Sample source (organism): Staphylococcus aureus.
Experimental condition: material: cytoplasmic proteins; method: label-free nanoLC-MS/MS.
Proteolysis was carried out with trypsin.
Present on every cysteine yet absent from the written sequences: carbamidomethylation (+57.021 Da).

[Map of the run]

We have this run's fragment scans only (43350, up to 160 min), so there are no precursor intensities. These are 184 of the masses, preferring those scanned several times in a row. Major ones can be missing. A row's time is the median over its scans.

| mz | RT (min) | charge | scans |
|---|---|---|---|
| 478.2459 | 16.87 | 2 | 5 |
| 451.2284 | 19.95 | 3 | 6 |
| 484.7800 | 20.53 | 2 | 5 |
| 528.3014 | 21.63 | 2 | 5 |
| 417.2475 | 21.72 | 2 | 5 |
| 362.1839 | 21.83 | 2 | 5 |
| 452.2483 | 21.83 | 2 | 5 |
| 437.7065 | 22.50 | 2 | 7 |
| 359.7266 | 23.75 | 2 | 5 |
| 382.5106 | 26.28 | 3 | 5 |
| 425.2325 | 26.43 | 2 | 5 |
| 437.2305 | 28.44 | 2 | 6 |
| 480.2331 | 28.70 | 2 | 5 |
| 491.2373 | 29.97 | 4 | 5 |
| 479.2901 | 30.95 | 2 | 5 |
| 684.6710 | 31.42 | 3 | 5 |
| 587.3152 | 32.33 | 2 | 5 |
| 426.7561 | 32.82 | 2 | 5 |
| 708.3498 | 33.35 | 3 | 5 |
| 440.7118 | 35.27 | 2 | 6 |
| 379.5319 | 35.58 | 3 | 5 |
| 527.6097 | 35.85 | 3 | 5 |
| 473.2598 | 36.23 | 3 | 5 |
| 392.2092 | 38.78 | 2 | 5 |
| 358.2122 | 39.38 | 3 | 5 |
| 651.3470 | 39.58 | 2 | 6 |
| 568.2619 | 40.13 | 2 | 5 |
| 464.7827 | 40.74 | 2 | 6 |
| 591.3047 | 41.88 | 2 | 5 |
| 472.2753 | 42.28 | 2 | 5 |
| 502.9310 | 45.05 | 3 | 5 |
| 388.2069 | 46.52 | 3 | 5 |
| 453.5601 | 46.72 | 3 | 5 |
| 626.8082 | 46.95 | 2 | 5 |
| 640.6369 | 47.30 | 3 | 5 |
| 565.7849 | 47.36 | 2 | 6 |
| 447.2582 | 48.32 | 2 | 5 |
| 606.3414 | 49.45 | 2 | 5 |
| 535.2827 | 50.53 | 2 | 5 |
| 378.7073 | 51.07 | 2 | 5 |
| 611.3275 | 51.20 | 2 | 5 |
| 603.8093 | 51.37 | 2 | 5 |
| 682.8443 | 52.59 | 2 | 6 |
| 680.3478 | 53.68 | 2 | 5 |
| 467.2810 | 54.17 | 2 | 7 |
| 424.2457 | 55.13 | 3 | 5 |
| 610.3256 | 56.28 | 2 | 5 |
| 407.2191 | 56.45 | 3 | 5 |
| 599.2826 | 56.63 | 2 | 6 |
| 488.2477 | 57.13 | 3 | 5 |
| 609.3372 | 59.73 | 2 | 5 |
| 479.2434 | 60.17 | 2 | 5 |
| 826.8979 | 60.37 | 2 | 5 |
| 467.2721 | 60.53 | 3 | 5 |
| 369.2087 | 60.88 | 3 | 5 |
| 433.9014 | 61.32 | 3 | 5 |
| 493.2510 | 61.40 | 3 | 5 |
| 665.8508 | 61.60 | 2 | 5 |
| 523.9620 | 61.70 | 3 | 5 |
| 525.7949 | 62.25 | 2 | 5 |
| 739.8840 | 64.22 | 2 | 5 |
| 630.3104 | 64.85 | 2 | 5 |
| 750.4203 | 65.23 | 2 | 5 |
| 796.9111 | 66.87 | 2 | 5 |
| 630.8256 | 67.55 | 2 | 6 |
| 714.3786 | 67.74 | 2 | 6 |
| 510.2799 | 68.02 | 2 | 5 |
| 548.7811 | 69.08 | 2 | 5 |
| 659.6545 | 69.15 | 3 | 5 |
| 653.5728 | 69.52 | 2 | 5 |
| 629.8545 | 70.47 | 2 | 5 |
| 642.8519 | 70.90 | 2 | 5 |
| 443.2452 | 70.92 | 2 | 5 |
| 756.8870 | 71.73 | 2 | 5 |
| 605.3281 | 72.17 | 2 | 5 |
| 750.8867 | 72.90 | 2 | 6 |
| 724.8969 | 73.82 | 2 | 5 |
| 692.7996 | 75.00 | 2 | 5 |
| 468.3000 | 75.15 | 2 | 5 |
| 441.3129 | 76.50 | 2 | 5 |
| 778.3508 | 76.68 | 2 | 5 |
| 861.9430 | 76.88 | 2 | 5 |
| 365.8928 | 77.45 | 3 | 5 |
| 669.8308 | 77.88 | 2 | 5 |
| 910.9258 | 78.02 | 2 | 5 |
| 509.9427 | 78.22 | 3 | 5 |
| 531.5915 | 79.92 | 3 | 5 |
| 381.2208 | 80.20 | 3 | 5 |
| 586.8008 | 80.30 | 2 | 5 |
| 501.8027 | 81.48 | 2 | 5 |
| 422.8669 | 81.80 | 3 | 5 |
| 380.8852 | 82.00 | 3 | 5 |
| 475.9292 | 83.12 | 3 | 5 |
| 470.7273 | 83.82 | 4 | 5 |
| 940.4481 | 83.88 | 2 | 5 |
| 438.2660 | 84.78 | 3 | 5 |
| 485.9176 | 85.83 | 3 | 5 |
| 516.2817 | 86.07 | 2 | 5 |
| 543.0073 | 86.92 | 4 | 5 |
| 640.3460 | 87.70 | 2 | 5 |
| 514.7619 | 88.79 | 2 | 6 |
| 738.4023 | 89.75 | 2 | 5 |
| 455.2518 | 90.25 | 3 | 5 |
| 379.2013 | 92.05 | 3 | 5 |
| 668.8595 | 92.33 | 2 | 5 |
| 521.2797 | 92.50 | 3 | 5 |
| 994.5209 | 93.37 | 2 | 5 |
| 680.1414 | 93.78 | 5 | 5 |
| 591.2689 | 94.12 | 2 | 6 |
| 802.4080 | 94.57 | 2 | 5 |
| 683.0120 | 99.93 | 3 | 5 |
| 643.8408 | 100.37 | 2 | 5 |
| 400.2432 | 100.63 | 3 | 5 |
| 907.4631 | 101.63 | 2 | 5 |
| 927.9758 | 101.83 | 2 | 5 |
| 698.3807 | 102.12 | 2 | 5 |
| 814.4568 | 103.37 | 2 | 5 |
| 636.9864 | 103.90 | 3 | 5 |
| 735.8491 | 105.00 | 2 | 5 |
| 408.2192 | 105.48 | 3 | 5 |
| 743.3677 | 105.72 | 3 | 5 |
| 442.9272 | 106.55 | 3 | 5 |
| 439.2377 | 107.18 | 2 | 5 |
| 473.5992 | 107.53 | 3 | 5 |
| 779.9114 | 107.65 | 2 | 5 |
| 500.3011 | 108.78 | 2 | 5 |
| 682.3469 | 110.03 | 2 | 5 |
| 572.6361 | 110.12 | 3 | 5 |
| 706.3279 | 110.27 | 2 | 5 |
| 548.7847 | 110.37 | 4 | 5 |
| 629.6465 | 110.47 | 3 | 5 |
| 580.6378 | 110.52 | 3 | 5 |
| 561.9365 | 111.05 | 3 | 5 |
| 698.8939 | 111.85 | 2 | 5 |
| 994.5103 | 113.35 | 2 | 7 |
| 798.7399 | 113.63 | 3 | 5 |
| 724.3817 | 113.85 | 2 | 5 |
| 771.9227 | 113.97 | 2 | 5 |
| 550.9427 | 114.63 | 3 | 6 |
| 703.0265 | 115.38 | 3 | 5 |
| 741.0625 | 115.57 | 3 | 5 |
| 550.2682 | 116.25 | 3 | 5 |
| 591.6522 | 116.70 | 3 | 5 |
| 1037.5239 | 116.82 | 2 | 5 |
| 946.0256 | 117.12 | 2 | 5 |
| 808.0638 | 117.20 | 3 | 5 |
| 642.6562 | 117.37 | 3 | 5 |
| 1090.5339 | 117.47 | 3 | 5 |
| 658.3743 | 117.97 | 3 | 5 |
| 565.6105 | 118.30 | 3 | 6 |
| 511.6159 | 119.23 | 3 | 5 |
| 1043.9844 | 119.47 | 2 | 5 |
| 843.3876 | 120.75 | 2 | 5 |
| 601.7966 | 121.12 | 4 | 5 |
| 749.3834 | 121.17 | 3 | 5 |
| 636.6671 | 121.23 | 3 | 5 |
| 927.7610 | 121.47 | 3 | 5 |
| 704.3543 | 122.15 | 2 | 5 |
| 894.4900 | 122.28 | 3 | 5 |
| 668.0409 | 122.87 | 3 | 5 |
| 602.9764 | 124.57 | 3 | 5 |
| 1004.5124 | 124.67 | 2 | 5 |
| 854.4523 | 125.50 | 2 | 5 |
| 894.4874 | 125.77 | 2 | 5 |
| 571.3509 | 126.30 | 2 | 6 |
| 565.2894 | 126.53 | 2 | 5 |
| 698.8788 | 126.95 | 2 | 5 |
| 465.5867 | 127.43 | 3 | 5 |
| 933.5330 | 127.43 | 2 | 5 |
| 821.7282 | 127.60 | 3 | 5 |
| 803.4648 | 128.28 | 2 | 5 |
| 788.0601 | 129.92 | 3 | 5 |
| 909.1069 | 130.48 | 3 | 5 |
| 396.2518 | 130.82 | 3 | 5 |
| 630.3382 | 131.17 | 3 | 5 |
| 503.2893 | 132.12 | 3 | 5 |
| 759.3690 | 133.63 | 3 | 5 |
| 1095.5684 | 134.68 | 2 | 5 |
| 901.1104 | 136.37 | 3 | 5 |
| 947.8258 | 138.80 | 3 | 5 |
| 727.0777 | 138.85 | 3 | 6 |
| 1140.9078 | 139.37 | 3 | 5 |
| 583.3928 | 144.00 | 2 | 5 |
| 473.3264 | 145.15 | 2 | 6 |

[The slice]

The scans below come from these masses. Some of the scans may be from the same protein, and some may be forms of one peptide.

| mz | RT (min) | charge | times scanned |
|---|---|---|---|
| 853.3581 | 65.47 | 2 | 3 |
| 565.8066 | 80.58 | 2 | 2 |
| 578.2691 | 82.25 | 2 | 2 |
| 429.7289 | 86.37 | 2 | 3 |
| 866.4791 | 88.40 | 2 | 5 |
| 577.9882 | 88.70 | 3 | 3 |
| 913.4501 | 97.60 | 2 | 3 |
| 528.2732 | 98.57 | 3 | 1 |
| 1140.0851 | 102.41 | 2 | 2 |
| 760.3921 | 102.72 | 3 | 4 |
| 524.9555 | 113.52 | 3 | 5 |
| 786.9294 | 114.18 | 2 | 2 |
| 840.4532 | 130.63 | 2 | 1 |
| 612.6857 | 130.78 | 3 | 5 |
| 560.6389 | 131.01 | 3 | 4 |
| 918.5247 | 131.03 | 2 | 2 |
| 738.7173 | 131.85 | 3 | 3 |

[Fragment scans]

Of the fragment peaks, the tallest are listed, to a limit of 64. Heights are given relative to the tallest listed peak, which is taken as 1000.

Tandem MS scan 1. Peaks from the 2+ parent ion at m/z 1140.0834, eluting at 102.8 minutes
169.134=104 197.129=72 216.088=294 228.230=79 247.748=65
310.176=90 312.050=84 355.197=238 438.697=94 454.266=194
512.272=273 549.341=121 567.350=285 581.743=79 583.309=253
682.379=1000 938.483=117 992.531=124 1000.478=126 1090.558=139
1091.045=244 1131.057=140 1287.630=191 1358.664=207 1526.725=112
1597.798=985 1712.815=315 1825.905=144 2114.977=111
Possible sequences:
1. VPEKLDPAAASSITCAGVTTYK (highly likely)
Marked peaks: 169.13 (a2); 197.13 (b2); 310.18 (y2); 355.20 (PEK internal); 454.27 (b4); 512.27 (y4); 549.34 (b5-H2O); 567.35 (b5); 583.31 (PEKLD internal); 682.38 (b6); 1000.48 (y9); 1090.56 (y21^2); 1287.63 (y12); 1358.66 (y13); 1597.80 (y16); 1712.82 (y17); 1825.91 (y18)

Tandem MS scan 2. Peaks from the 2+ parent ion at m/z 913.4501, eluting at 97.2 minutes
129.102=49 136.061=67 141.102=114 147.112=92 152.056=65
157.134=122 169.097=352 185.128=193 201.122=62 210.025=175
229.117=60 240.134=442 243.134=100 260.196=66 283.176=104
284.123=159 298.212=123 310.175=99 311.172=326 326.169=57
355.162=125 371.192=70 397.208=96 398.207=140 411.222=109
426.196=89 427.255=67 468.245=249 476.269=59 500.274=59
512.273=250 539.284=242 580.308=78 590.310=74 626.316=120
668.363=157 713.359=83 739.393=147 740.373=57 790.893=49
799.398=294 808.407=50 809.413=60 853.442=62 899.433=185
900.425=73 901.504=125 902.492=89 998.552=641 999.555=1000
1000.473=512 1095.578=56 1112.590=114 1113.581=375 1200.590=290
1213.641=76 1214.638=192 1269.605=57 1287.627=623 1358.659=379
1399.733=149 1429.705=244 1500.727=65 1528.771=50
Against scan 1, this peptide measures about 453.27 Da lighter. Shared peaks include that scan's y2, y4, y9, y12 and y13. Shifted by that mass: that scan's b6 to 229.12 (b2 here).
Possible sequences:
1. LDPAAASSITCAGVTTYK (almost certain)
Marked peaks: 129.10 (y1-H2O); 141.10 (PA-CO internal); 147.11 (y1); 169.10 (PA internal); 201.12 (a2); 229.12 (b2); 240.13 (PAA internal); 284.12 (DPA internal); 310.18 (y2); 311.17 (PAAA internal); 326.17 (b3); 355.16 (DPAA internal); 397.21 (b4); 411.22 (y3); 468.25 (b5); 512.27 (y4); 539.28 (b6); 626.32 (b7); 668.36 (y6); 713.36 (b8); 739.39 (y7); 790.89 (y16-NH3^2); 799.40 (y16^2); 808.41 (b9-H2O); 899.43 (y8); 1000.47 (y9); 1113.58 (y10); 1200.59 (y11); 1269.61 (y12-H2O); 1287.63 (y12); 1358.66 (y13); 1429.71 (y14); 1500.73 (y15)
Probably mixed in: AILEGQTNPPTLNSEIK [z=2] - 185.13 (b2); 260.20 (y2); 298.21 (b3); 427.26 (b4); 476.27 (y4); 590.31 (y5); 901.50 (y8); 998.55 (y9); 1112.59 (y10); 1213.64 (y11)

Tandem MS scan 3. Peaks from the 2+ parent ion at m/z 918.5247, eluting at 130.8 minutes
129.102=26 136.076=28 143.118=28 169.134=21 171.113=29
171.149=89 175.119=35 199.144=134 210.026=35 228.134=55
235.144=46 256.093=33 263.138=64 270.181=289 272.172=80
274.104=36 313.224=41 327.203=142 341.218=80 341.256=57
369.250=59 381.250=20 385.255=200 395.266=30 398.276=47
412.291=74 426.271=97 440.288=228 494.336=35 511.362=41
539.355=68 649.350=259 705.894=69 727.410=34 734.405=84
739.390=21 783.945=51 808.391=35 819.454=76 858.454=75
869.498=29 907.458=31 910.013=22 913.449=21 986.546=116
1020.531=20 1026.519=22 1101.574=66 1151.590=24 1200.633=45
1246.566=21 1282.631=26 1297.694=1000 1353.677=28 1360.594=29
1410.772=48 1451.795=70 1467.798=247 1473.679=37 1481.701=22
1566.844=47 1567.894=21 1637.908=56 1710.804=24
Possible sequences:
1. VVAVGLPVDKMNLDIPR (almost certain)
Marked peaks: 143.12 (VA-CO internal); 171.11 (VA internal); 171.15 (a2); 175.12 (y1); 199.14 (b2); 228.13 (NL internal); 270.18 (b3); 272.17 (y2); 327.20 (VAVG internal); 341.22 (AVGL internal); 341.26 (a4); 369.25 (b4); 385.26 (y3); 398.28 (a5); 426.27 (b5); 511.36 (a6); 539.36 (b6); 649.35 (y11^2); 705.89 (y12^2); 727.41 (y6); 734.41 (y13^2); 783.95 (y14^2); 819.45 (y15^2); 858.45 (y7); 910.01 (parent-NH3^2); 986.55 (y8); 1101.57 (y9); 1200.63 (y10); 1297.69 (y11); 1410.77 (y12); 1451.80 (b14); 1467.80 (y13); 1637.91 (y15)

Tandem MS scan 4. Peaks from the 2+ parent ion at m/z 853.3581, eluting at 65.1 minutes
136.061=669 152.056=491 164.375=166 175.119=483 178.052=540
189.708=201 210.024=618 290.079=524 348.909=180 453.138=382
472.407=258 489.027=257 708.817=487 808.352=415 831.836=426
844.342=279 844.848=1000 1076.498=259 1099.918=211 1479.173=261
Possible sequences:
1. CEYCTTGRETLCR (highly likely)
Marked peaks: 175.12 (y1); 290.08 (b2); 453.14 (b3); 708.82 (y11^2); 844.34 (parent-H2O^2); 844.85 (parent-NH3^2); 1076.50 (y9-NH3)

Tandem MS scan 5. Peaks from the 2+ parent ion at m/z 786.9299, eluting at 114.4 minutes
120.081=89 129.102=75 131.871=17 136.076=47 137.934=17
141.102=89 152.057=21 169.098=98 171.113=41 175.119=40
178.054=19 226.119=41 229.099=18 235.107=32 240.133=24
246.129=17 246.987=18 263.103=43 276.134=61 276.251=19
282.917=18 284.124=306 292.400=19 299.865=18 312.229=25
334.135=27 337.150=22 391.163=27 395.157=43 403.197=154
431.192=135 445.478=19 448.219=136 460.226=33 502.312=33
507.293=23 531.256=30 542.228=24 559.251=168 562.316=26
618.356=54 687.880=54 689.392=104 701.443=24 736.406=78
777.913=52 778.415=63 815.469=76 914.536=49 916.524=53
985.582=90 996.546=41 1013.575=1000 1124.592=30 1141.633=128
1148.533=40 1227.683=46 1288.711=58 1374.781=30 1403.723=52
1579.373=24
Possible sequences:
1. TPFNQAVDVVKAGAR (almost certain)
Marked peaks: 120.08 (Imm-F); 171.11 (a2); 175.12 (y1); 460.23 (b4); 502.31 (y5); 687.88 (y13^2); 736.41 (y14^2); 777.91 (parent-H2O^2); 778.42 (parent-NH3^2); 815.47 (y8); 914.54 (y9); 985.58 (y10); 1227.68 (y12)

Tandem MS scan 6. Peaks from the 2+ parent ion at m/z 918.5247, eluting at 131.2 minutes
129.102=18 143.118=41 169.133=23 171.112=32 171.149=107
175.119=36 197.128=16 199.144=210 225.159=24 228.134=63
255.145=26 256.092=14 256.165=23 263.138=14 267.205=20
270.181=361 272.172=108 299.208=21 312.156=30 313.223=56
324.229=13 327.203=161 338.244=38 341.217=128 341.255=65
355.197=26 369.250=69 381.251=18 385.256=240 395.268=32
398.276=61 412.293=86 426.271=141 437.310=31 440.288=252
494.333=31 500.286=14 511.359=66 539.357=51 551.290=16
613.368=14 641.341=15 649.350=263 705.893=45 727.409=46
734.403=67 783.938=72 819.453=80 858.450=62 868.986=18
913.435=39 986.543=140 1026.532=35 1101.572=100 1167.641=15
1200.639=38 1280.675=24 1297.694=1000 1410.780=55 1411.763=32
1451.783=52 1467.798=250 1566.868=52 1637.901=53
The same precursor as scan 3 and at about the same time. The peaks in common include scan 3's y11^2, y12, y12^2, y13, y13^2, y14^2, y15 and y15^2.
Possible sequences:
1. VVAVGLPVDKMNLDIPR (almost certain)
Marked peaks: 143.12 (VA-CO internal); 169.13 (PV-CO internal); 171.11 (VA internal); 171.15 (a2); 175.12 (y1); 197.13 (PV internal); 199.14 (b2); 228.13 (NL internal); 255.15 (y2-NH3); 270.18 (b3); 272.17 (y2); 312.16 (PVD internal); 327.20 (VAVG internal); 341.22 (AVGL internal); 341.26 (a4); 369.25 (b4); 385.26 (y3); 398.28 (a5); 426.27 (b5); 500.29 (y4); 511.36 (a6); 539.36 (b6); 551.29 (y9^2); 613.37 (y5); 649.35 (y11^2); 705.89 (y12^2); 727.41 (y6); 734.40 (y13^2); 783.94 (y14^2); 819.45 (y15^2); 858.45 (y7); 868.99 (y16^2); 986.54 (y8); 1101.57 (y9); 1200.64 (y10); 1280.68 (y11-NH3); 1297.69 (y11); 1410.78 (y12); 1451.78 (b14); 1467.80 (y13); 1566.87 (y14); 1637.90 (y15)

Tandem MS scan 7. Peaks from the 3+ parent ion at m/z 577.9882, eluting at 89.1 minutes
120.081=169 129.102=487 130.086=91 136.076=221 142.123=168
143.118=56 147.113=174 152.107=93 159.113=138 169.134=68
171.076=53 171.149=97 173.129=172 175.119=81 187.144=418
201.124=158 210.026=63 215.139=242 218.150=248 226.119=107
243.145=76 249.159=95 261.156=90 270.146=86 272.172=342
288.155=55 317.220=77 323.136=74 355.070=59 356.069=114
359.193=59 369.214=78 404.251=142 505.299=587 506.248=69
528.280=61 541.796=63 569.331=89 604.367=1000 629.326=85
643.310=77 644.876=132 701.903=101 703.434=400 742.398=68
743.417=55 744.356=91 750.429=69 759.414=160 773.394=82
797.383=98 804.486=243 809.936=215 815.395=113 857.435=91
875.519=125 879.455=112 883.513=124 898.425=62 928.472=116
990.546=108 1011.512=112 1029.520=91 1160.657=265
Possible sequences:
1. LTDNKGLDATVVTSVAK (almost certain)
Marked peaks: 129.10 (y1-H2O); 130.09 (y1-NH3); 147.11 (y1); 159.11 (y3^2); 187.14 (a2); 201.12 (y2-NH3); 215.14 (b2); 218.15 (y2); 243.15 (NK internal); 270.15 (VTS-H2O internal); 288.16 (VTS internal); 317.22 (y3); 359.19 (TSVA internal); 404.25 (y4); 505.30 (y5); 604.37 (y6); 629.33 (b6); 644.88 (y13^2); 701.90 (y14^2); 703.43 (y7); 759.41 (y15^2); 804.49 (y8); 809.94 (y16^2); 857.44 (b8); 875.52 (y9); 928.47 (b9); 990.55 (y10); 1011.51 (b10-H2O); 1029.52 (b10); 1160.66 (y12)

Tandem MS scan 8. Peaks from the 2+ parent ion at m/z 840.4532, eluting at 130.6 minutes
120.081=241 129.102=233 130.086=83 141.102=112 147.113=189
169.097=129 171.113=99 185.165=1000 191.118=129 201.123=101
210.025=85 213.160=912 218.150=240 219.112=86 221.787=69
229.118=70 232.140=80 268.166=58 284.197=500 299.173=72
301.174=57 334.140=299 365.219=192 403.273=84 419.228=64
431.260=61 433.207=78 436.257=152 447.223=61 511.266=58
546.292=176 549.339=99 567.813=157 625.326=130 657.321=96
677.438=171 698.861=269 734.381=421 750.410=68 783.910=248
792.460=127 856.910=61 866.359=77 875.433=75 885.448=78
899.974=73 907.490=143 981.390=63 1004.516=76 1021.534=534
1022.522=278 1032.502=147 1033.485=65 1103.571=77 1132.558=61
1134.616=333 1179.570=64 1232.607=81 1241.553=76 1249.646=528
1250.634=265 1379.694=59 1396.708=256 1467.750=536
Possible sequences:
1. IVAFDINDDKLAFAK (almost certain)
Marked peaks: 120.08 (Imm-F); 129.10 (y1-H2O); 130.09 (y1-NH3); 147.11 (y1); 171.11 (VA internal); 185.17 (a2); 191.12 (AF-CO internal); 201.12 (y2-NH3); 213.16 (b2); 218.15 (y2); 219.11 (AF internal); 229.12 (DI internal); 284.20 (b3); 334.14 (AFD internal); 365.22 (y3); 419.23 (y4-NH3); 433.21 (VAFD internal); 436.26 (y4); 447.22 (AFDI internal); 511.27 (y9^2); 546.29 (b5); 549.34 (y5); 567.81 (y10^2); 625.33 (y11^2); 677.44 (y6); 698.86 (y12^2); 734.38 (y13^2); 783.91 (y14^2); 792.46 (y7); 907.49 (y8); 1004.52 (y9-NH3); 1021.53 (y9); 1134.62 (y10); 1232.61 (y11-NH3); 1249.65 (y11); 1379.69 (y12-NH3); 1396.71 (y12); 1467.75 (y13)

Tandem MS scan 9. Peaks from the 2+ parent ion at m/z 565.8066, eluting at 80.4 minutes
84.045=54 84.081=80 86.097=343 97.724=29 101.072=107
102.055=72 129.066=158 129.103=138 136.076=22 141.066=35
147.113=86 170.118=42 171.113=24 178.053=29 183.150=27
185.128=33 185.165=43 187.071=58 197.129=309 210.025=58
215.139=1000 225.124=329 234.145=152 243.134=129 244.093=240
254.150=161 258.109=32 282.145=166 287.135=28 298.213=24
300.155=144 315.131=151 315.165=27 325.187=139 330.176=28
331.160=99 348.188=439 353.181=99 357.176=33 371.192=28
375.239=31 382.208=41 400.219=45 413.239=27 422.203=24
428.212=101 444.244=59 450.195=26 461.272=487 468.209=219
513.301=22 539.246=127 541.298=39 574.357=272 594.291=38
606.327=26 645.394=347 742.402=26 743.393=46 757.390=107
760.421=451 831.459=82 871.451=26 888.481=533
Possible sequences:
1. ELGADAIINSK (almost certain)
Marked peaks: 84.05 (Imm-E-H2O); 84.08 (Imm-K-NH3); 86.10 (Imm-L/I); 101.07 (GA-CO internal); 102.06 (a1); 129.07 (GA internal); 129.10 (y1-H2O); 147.11 (y1); 171.11 (LG internal); 185.13 (AI internal); 187.07 (AD internal); 215.14 (a2); 225.12 (b2-H2O); 234.15 (y2); 243.13 (b2); 244.09 (GAD internal); 258.11 (ADA internal); 282.15 (b3-H2O); 298.21 (AII internal); 300.16 (b3); 315.13 (GADA internal); 315.17 (INS internal); 330.18 (y3-H2O); 331.16 (y3-NH3); 348.19 (y3); 353.18 (b4-H2O); 357.18 (LGAD internal); 371.19 (b4); 413.24 (DAII internal); 444.24 (y4-NH3); 461.27 (y4); 468.21 (b5-H2O); 539.25 (b6-H2O); 574.36 (y5); 645.39 (y6); 743.39 (y7-NH3); 760.42 (y7); 831.46 (y8); 871.45 (y9-NH3); 888.48 (y9)

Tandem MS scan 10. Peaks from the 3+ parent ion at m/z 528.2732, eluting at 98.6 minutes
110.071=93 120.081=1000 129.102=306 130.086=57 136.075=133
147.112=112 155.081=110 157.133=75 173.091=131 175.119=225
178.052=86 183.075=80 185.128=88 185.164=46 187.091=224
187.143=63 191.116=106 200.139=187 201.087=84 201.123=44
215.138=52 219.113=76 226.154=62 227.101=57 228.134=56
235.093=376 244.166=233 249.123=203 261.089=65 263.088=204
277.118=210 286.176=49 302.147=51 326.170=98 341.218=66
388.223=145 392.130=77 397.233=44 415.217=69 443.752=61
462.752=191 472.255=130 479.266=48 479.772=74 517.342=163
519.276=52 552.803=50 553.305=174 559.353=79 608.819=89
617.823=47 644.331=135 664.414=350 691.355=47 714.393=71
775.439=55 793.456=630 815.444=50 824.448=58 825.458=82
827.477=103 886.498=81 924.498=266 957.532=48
Possible sequences:
1. EAFEFAAENKVTPK selected as M+2 (highly likely)
Marked peaks: 120.08 (Imm-F); 129.10 (y1-H2O); 130.09 (y1-NH3); 147.11 (y1); 173.09 (a2); 183.08 (b2-H2O); 201.09 (b2); 226.15 (y2-H2O); 244.17 (y2); 443.75 (y8^2); 479.27 (y9^2); 479.77 (y9^2 M+1); 552.80 (y10^2); 553.31 (y10^2 M+1); 608.82 (y11-NH3^2); 886.50 (y8); 957.53 (y9)

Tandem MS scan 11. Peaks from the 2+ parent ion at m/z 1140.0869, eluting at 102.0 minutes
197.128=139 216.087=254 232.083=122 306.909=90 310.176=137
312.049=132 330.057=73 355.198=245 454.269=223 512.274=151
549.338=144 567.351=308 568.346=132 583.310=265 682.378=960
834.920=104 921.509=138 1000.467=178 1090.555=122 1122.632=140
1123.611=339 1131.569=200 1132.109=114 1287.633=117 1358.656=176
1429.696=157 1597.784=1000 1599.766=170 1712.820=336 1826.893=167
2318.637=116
Same precursor as scan 1. Recurring here: scan 1's y2, y4, y9, y12, y13, y16, y17 and y21^2.
Possible sequences:
1. VPEKLDPAAASSITCAGVTTYK (almost certain)
Marked peaks: 197.13 (b2); 310.18 (y2); 355.20 (PEK internal); 454.27 (b4); 512.27 (y4); 549.34 (b5-H2O); 567.35 (b5); 583.31 (PEKLD internal); 682.38 (b6); 834.92 (b17^2); 921.51 (b9); 1000.47 (y9); 1090.56 (y21^2); 1131.57 (parent-NH3^2); 1287.63 (y12); 1358.66 (y13); 1429.70 (y14); 1597.78 (y16); 1712.82 (y17)

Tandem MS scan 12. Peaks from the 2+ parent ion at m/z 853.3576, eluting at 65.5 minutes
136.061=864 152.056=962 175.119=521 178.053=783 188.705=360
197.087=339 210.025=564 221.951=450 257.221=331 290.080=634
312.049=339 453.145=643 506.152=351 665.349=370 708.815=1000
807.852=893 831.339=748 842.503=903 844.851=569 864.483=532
The same precursor as scan 4 and at about the same time. Recurring here: that scan's b2, b3, y1 and y11^2.
Possible sequences:
1. CEYCTTGRETLCR (highly likely)
Marked peaks: 175.12 (y1); 290.08 (b2); 453.15 (b3); 708.82 (y11^2); 844.85 (parent-NH3^2)

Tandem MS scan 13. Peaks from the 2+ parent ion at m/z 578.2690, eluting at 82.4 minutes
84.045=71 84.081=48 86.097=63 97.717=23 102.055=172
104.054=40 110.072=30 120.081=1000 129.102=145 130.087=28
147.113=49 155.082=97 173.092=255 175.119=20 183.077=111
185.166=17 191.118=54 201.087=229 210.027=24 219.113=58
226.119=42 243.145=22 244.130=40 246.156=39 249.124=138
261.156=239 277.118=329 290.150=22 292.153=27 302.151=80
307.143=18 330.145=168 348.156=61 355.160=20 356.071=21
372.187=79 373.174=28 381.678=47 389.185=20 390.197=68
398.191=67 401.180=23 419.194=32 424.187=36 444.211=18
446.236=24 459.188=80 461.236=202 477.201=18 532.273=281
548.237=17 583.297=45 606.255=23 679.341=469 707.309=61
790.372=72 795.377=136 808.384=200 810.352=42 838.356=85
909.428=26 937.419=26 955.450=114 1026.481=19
Possible sequences:
1. EAFEFAAENK (almost certain)
Marked peaks: 84.05 (Imm-E-H2O); 84.08 (Imm-K-NH3); 102.06 (a1); 120.08 (Imm-F); 129.10 (y1-H2O); 130.09 (y1-NH3); 147.11 (y1); 173.09 (a2); 183.08 (b2-H2O); 191.12 (AF-CO internal); 201.09 (b2); 219.11 (AF internal); 243.15 (y2-H2O); 244.13 (y2-NH3); 249.12 (FE-CO internal); 261.16 (y2); 277.12 (FE internal); 290.15 (FAA internal); 330.15 (b3-H2O); 348.16 (b3); 372.19 (y3-H2O); 373.17 (y3-NH3); 390.20 (y3); 419.19 (EFAA internal); 424.19 (FEF internal); 444.21 (y4-NH3); 459.19 (b4-H2O); 461.24 (y4); 477.20 (b4); 532.27 (y5); 606.26 (b5-H2O); 679.34 (y6); 790.37 (y7-H2O); 808.38 (y7); 955.45 (y8); 1026.48 (y9)
Probably mixed in: SGERYNMVPDHAEAR [z=3] - 175.12 (y1); 246.16 (y2); 446.24 (y4); 583.30 (y5); 707.31 (b6); 795.38 (y7); 838.36 (b7); 937.42 (b8)

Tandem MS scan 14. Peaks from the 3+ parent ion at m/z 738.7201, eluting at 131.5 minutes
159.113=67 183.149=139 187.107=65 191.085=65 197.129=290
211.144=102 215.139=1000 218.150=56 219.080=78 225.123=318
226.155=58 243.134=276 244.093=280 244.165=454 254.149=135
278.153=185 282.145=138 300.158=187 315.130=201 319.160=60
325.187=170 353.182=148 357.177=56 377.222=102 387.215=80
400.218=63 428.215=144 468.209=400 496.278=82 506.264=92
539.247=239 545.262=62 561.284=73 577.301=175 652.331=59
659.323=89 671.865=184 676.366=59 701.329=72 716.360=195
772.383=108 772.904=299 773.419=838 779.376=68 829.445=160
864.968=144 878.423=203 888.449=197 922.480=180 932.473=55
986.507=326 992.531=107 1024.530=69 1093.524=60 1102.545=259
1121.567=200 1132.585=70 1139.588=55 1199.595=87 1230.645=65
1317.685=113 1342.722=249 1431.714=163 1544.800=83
Relative to scan 9, this peptide measures about 1083.54 Da heavier. The peaks in common include that scan's b2 and b3. Shifted by that mass: scan 9's y1 to 1230.65 (y11 here), y3 to 1431.71 (y13 here), y4 to 1544.80 (y14 here).
Possible sequences:
1. ELGADAIINSKDVDPVAEVMK (highly likely)
Marked peaks: 197.13 (PV internal); 215.14 (a2); 225.12 (b2-H2O); 243.13 (b2); 244.09 (GAD internal); 278.15 (y2); 282.15 (b3-H2O); 300.16 (b3); 315.13 (GADA internal); 353.18 (b4-H2O); 357.18 (LGAD internal); 377.22 (y3); 387.22 (y7^2); 468.21 (b5-H2O); 496.28 (PVAEV internal); 506.26 (y4); 539.25 (b6-H2O); 577.30 (y5); 652.33 (b7-H2O); 676.37 (y6); 716.36 (y13^2); 772.90 (y14^2); 773.42 (y7); 829.45 (y15^2); 864.97 (y16^2); 888.45 (y8); 922.48 (y17^2); 986.51 (y19^2); 1102.55 (y10); 1230.65 (y11); 1431.71 (y13); 1544.80 (y14)

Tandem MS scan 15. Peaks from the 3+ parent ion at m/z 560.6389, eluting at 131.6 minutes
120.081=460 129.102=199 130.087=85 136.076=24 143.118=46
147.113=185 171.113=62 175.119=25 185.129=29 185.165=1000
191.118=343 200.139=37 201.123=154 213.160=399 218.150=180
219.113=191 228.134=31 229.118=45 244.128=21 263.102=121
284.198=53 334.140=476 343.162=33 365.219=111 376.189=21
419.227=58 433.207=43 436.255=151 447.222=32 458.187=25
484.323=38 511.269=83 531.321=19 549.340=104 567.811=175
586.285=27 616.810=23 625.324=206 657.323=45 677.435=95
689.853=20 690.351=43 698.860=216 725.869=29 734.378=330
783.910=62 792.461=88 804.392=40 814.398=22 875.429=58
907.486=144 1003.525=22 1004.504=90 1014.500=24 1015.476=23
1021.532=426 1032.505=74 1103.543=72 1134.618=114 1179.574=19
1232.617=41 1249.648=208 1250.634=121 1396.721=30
The same neutral mass as scan 8, in a different charge state. Shared peaks include scan 8's y10, y10^2, y11, y11^2, y12, y12^2, y13^2 and y14^2.
Possible sequences:
1. IVAFDINDDKLAFAK (almost certain)
Marked peaks: 120.08 (Imm-F); 129.10 (y1-H2O); 130.09 (y1-NH3); 143.12 (VA-CO internal); 147.11 (y1); 171.11 (VA internal); 185.13 (LA internal); 185.17 (a2); 191.12 (AF-CO internal); 200.14 (y2-H2O); 201.12 (y2-NH3); 213.16 (b2); 218.15 (y2); 219.11 (AF internal); 228.13 (IN internal); 229.12 (DI internal); 244.13 (DK internal); 263.10 (FD internal); 284.20 (b3); 334.14 (AFD internal); 343.16 (DIN internal); 365.22 (y3); 376.19 (FDI internal); 419.23 (y4-NH3); 433.21 (VAFD internal); 436.26 (y4); 447.22 (AFDI internal); 458.19 (DIND internal); 511.27 (y9^2); 549.34 (y5); 567.81 (y10^2); 616.81 (y11-NH3^2); 625.32 (y11^2); 677.44 (y6); 689.85 (y12-H2O^2); 690.35 (y12-NH3^2); 698.86 (y12^2); 725.87 (y13-NH3^2); 734.38 (y13^2); 783.91 (y14^2); 792.46 (y7); 907.49 (y8); 1003.53 (y9-H2O); 1004.50 (y9-NH3); 1021.53 (y9); 1134.62 (y10); 1232.62 (y11-NH3); 1249.65 (y11); 1396.72 (y12)

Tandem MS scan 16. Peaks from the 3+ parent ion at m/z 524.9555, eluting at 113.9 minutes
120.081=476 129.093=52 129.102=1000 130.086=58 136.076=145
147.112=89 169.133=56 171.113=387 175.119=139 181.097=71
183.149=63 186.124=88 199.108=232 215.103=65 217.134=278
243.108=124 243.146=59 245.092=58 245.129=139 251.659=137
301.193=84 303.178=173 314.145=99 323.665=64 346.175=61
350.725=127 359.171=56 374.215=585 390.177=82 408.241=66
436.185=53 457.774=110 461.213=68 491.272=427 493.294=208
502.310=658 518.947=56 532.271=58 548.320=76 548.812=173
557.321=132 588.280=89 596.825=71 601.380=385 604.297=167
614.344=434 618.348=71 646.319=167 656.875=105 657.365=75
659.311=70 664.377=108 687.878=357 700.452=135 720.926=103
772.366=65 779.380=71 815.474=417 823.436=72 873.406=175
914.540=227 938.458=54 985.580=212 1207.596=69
Same neutral mass as scan 5, in a different charge state. Recurring here: that scan's y1, y5, y8, y9, y10 and y13^2.
Possible sequences:
1. TPFNQAVDVVKAGAR (almost certain)
Marked peaks: 120.08 (Imm-F); 171.11 (a2); 175.12 (y1); 181.10 (b2-H2O); 199.11 (b2); 215.10 (VD internal); 217.13 (PF-CO internal); 243.11 (NQ internal); 243.15 (y5-NH3^2); 245.13 (PF internal); 251.66 (y5^2); 301.19 (y6^2); 303.18 (y3); 314.15 (NQA internal); 346.18 (b3); 350.73 (y7^2); 359.17 (PFN internal); 374.22 (y4); 390.18 (FNQ internal); 408.24 (y8^2); 457.77 (y9^2); 461.21 (FNQA internal); 491.27 (y14^3); 493.29 (y10^2); 502.31 (y5); 518.95 (parent-H2O^3); 548.32 (y11-H2O^2); 548.81 (y11-NH3^2); 557.32 (y11^2); 588.28 (b5); 601.38 (y6); 614.34 (y12^2); 659.31 (b6); 687.88 (y13^2); 700.45 (y7); 815.47 (y8); 873.41 (b8); 914.54 (y9); 985.58 (y10)

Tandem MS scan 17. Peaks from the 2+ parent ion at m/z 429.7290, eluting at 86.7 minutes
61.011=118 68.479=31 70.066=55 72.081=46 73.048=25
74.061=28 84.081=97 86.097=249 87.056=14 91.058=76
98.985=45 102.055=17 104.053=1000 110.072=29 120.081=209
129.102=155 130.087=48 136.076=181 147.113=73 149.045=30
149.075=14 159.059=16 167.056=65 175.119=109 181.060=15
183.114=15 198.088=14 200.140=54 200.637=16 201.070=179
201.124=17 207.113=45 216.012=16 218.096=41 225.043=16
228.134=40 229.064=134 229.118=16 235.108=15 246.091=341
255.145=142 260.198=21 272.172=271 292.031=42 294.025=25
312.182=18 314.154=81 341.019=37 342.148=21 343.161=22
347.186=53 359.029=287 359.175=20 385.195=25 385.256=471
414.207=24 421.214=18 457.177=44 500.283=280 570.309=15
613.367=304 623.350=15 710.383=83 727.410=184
Compared with scan 3, the neutral mass is about 977.59 Da lighter. The peaks in common include scan 3's y1, y2, y3 and y6.
Possible sequences:
1. MNLDIPR (almost certain)
Marked peaks: 70.07 (Imm-P); 86.10 (Imm-L/I); 87.06 (Imm-N); 104.05 (Imm-M); 175.12 (y1); 200.14 (NL-CO internal); 201.12 (LD-CO internal); 218.10 (a2); 228.13 (NL internal); 229.06 (b2-NH3); 229.12 (LD internal); 246.09 (b2); 255.15 (y2-NH3); 272.17 (y2); 342.15 (b3-NH3); 343.16 (NLD internal); 359.18 (b3); 385.26 (y3); 421.21 (parent-NH3^2); 457.18 (b4-NH3); 500.28 (y4); 613.37 (y5); 710.38 (y6-NH3); 727.41 (y6)

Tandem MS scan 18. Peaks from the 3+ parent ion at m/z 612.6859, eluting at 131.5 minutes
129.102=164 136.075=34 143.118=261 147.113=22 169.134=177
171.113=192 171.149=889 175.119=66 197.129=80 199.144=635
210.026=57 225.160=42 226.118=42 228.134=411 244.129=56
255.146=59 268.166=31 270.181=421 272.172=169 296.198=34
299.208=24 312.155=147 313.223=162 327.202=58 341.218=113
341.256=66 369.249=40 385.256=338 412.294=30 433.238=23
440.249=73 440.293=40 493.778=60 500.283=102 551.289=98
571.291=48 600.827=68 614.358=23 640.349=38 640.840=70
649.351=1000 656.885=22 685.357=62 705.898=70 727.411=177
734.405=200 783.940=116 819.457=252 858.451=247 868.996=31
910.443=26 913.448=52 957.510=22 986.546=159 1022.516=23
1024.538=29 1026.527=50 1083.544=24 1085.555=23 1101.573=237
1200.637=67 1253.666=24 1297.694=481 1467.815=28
Same neutral mass as scan 3, in a different charge state. Shared peaks include that scan's y9, y10, y11, y11^2, y12^2, y13^2, y14^2 and y15^2.
Possible sequences:
1. VVAVGLPVDKMNLDIPR (almost certain)
Marked peaks: 143.12 (VA-CO internal); 169.13 (PV-CO internal); 171.11 (VA internal); 171.15 (a2); 175.12 (y1); 197.13 (PV internal); 199.14 (b2); 228.13 (NL internal); 244.13 (DK internal); 255.15 (y2-NH3); 268.17 (GLP internal); 270.18 (b3); 272.17 (y2); 312.16 (PVD internal); 327.20 (VAVG internal); 341.22 (AVGL internal); 341.26 (a4); 369.25 (b4); 385.26 (y3); 440.25 (PVDK internal); 493.78 (y8^2); 500.28 (y4); 551.29 (y9^2); 571.29 (PVDKM internal); 600.83 (y10^2); 640.35 (y11-H2O^2); 640.84 (y11-NH3^2); 649.35 (y11^2); 705.90 (y12^2); 727.41 (y6); 734.41 (y13^2); 783.94 (y14^2); 819.46 (y15^2); 858.45 (y7); 869.00 (y16^2); 986.55 (y8); 1101.57 (y9); 1200.64 (y10); 1297.69 (y11)

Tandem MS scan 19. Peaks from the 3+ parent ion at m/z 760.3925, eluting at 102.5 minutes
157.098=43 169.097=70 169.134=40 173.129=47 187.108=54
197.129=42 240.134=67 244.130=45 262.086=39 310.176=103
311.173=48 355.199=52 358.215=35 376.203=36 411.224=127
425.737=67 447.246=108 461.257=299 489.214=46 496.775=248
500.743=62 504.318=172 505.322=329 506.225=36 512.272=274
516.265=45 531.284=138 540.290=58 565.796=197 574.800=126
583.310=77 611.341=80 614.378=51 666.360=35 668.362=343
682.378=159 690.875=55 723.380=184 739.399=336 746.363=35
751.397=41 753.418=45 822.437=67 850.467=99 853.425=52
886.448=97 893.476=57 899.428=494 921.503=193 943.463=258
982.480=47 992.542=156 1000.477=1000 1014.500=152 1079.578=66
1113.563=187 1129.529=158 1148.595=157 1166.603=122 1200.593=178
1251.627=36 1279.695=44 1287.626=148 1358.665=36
The same neutral mass as scan 1, at another charge and at about the same time. Shared peaks include scan 1's b2, b6, y2, y4, y9, y12 and y13.
Possible sequences:
1. VPEKLDPAAASSITCAGVTTYK (almost certain)
Marked peaks: 157.10 (GV internal); 169.10 (PA internal); 169.13 (a2); 197.13 (b2); 240.13 (PAA internal); 262.09 (TC internal); 310.18 (y2); 311.17 (PAAA internal); 355.20 (PEK internal); 411.22 (y3); 425.74 (b8^2); 461.26 (b9^2); 496.78 (b10^2); 500.74 (y9^2); 512.27 (y4); 531.28 (b11-H2O^2); 540.29 (b11^2); 574.80 (b12-H2O^2); 583.31 (PEKLD internal); 611.34 (y5); 668.36 (y6); 682.38 (b6); 690.88 (b14^2); 739.40 (y7); 850.47 (b8); 899.43 (y8); 921.50 (b9); 992.54 (b10); 1000.48 (y9); 1079.58 (b11); 1113.56 (y10); 1148.60 (b12-H2O); 1166.60 (b12); 1200.59 (y11); 1279.70 (b13); 1287.63 (y12); 1358.67 (y13)

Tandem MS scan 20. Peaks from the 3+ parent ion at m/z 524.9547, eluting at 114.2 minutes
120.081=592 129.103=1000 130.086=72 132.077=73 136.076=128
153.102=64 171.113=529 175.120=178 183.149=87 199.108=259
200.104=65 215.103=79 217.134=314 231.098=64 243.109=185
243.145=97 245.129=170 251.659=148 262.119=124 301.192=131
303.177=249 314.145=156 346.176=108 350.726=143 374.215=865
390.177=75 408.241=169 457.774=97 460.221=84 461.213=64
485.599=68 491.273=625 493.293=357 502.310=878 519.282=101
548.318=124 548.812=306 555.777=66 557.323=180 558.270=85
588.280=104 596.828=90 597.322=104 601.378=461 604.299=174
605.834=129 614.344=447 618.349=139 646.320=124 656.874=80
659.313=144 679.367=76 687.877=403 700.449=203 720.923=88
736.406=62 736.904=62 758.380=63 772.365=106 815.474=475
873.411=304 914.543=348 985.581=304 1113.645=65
Same precursor as scan 16 and at about the same time. The peaks in common include that scan's y9, y9^2, y10, y10^2, y11^2, y12^2, y13^2 and y14^3.
Possible sequences:
1. TPFNQAVDVVKAGAR (almost certain)
Marked peaks: 120.08 (Imm-F); 171.11 (a2); 175.12 (y1); 199.11 (b2); 200.10 (QA internal); 215.10 (VD internal); 217.13 (PF-CO internal); 243.11 (NQ internal); 243.15 (y5-NH3^2); 245.13 (PF internal); 251.66 (y5^2); 262.12 (FN internal); 301.19 (y6^2); 303.18 (y3); 314.15 (NQA internal); 346.18 (b3); 350.73 (y7^2); 374.22 (y4); 390.18 (FNQ internal); 408.24 (y8^2); 457.77 (y9^2); 460.22 (b4); 461.21 (FNQA internal); 491.27 (y14^3); 493.29 (y10^2); 502.31 (y5); 519.28 (parent-NH3^3); 548.32 (y11-H2O^2); 548.81 (y11-NH3^2); 557.32 (y11^2); 558.27 (PFNQA internal); 588.28 (b5); 601.38 (y6); 605.83 (y12-NH3^2); 614.34 (y12^2); 659.31 (b6); 679.37 (y13-NH3^2); 687.88 (y13^2); 700.45 (y7); 736.41 (y14^2); 736.90 (y14^2 M+1); 758.38 (b7); 815.47 (y8); 873.41 (b8); 914.54 (y9); 985.58 (y10); 1113.65 (y11)

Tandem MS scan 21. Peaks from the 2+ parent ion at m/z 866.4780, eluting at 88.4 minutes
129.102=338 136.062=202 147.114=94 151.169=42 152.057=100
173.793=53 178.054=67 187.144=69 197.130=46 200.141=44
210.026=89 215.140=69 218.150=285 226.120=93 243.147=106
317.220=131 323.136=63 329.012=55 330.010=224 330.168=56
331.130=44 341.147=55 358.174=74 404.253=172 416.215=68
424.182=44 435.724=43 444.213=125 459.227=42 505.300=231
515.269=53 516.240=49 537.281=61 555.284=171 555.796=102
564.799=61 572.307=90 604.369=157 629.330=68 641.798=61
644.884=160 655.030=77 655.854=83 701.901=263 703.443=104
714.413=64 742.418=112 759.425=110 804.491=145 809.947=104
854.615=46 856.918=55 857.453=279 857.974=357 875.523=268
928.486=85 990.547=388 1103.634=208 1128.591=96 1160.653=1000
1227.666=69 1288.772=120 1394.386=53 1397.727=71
The same neutral mass as scan 7, at another charge. The peaks in common include scan 7's y8, y9, y10, y12, y13^2, y14^2, y15^2 and y16^2.
Possible sequences:
1. LTDNKGLDATVVTSVAK (almost certain)
Marked peaks: 129.10 (y1-H2O); 147.11 (y1); 187.14 (a2); 197.13 (b2-H2O); 200.14 (y2-H2O); 215.14 (b2); 218.15 (y2); 243.15 (NK internal); 317.22 (y3); 330.17 (b3); 358.17 (DNK internal); 404.25 (y4); 416.22 (a4); 444.21 (b4); 459.23 (TDNK internal); 505.30 (y5); 515.27 (b10^2); 555.28 (b5-NH3); 555.80 (b11-H2O^2); 564.80 (b11^2); 572.31 (b5); 604.37 (y6); 629.33 (b6); 644.88 (y13^2); 655.85 (b13-H2O^2); 701.90 (y14^2); 703.44 (y7); 742.42 (b7); 759.43 (y15^2); 804.49 (y8); 809.95 (y16^2); 857.45 (b8); 857.97 (parent-NH3^2); 875.52 (y9); 928.49 (b9); 990.55 (y10); 1103.63 (y11); 1128.59 (b11); 1160.65 (y12); 1227.67 (b12); 1288.77 (y13); 1397.73 (b14-H2O)

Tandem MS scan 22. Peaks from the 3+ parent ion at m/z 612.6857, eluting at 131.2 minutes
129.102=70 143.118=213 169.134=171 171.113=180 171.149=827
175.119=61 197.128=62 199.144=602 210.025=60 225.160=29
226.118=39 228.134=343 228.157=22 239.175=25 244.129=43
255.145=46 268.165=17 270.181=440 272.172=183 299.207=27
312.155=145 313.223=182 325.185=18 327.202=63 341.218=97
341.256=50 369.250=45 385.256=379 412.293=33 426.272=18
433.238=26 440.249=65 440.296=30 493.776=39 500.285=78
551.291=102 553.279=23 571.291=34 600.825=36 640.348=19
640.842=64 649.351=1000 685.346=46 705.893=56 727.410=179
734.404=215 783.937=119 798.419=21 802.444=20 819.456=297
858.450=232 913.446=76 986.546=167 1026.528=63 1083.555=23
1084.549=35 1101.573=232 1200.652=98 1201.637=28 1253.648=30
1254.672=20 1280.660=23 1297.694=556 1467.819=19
The same neutral mass as scan 3, in a different charge state and at about the same time. The peaks in common include that scan's y9, y10, y11, y11^2, y12^2, y13^2, y14^2 and y15^2.
Possible sequences:
1. VVAVGLPVDKMNLDIPR (almost certain)
Marked peaks: 143.12 (VA-CO internal); 169.13 (PV-CO internal); 171.11 (VA internal); 171.15 (a2); 175.12 (y1); 197.13 (PV internal); 199.14 (b2); 228.13 (NL internal); 244.13 (DK internal); 255.15 (y2-NH3); 268.17 (GLP internal); 270.18 (b3); 272.17 (y2); 312.16 (PVD internal); 327.20 (VAVG internal); 341.22 (AVGL internal); 341.26 (a4); 369.25 (b4); 385.26 (y3); 426.27 (b5); 440.25 (PVDK internal); 493.78 (y8^2); 500.29 (y4); 551.29 (y9^2); 571.29 (PVDKM internal); 600.83 (y10^2); 640.35 (y11-H2O^2); 640.84 (y11-NH3^2); 649.35 (y11^2); 705.89 (y12^2); 727.41 (y6); 734.40 (y13^2); 783.94 (y14^2); 819.46 (y15^2); 858.45 (y7); 986.55 (y8); 1083.56 (y9-H2O); 1084.55 (y9-NH3); 1101.57 (y9); 1200.65 (y10); 1280.66 (y11-NH3); 1297.69 (y11)

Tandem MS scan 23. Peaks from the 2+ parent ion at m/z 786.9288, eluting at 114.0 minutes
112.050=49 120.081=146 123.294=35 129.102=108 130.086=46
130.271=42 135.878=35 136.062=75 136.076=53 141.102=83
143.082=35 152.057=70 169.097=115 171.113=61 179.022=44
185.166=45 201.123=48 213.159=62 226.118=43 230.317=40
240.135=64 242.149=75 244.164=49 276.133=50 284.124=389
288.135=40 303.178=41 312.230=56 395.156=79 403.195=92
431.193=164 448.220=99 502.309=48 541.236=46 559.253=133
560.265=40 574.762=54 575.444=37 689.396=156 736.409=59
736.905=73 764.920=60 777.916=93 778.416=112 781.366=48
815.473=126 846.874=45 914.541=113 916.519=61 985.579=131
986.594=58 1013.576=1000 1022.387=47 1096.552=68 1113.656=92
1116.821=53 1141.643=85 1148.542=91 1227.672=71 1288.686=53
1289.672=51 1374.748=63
Same neutral mass as scan 20, in a different charge state and at about the same time. The peaks in common include that scan's y3, y5, y8, y9, y10 and y14^2.
Possible sequences:
1. TPFNQAVDVVKAGAR (almost certain)
Marked peaks: 120.08 (Imm-F); 171.11 (a2); 303.18 (y3); 502.31 (y5); 736.41 (y14^2); 736.91 (y14^2 M+1); 777.92 (parent-H2O^2); 778.42 (parent-NH3^2); 815.47 (y8); 914.54 (y9); 985.58 (y10); 1227.67 (y12); 1374.75 (y13)

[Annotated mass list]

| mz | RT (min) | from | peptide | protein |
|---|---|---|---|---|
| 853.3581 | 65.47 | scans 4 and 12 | CEYCTTGRETLCR | adh |
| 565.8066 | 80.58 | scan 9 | ELGADAIINSK | adh |
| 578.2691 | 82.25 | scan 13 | EAFEFAAENK | adh |
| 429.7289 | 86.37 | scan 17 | MNLDIPR | adh |
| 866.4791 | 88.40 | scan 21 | LTDNKGLDATVVTSVAK | adh |
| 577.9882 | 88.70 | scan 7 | LTDNKGLDATVVTSVAK | adh |
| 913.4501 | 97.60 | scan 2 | LDPAAASSITCAGVTTYK | adh |
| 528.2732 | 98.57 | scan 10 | EAFEFAAENKVTPK selected as M+2 | adh |
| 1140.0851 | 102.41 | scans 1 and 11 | VPEKLDPAAASSITCAGVTTYK | adh |
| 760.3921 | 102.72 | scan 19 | VPEKLDPAAASSITCAGVTTYK | adh |
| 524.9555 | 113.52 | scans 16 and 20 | TPFNQAVDVVKAGAR | adh |
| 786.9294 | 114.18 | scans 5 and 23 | TPFNQAVDVVKAGAR | adh |
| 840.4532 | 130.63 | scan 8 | IVAFDINDDKLAFAK | adh |
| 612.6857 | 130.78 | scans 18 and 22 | VVAVGLPVDKMNLDIPR | adh |
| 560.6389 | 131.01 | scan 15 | IVAFDINDDKLAFAK | adh |
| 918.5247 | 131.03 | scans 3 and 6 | VVAVGLPVDKMNLDIPR | adh |
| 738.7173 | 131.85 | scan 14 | ELGADAIINSKDVDPVAEVMK | adh |

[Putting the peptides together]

- Scans 1, 2, 3, 4, 5, 6, 7, 8, 9, 10, 11, 12, 13, 14, 15, 16, 17, 18, 19, 20, 21, 22 and 23: 12 peptides of Alcohol dehydrogenase (adh, Q99W07). These scans cover residues 92-104, 131-152, 189-273 and 294-307 of its 336 residues.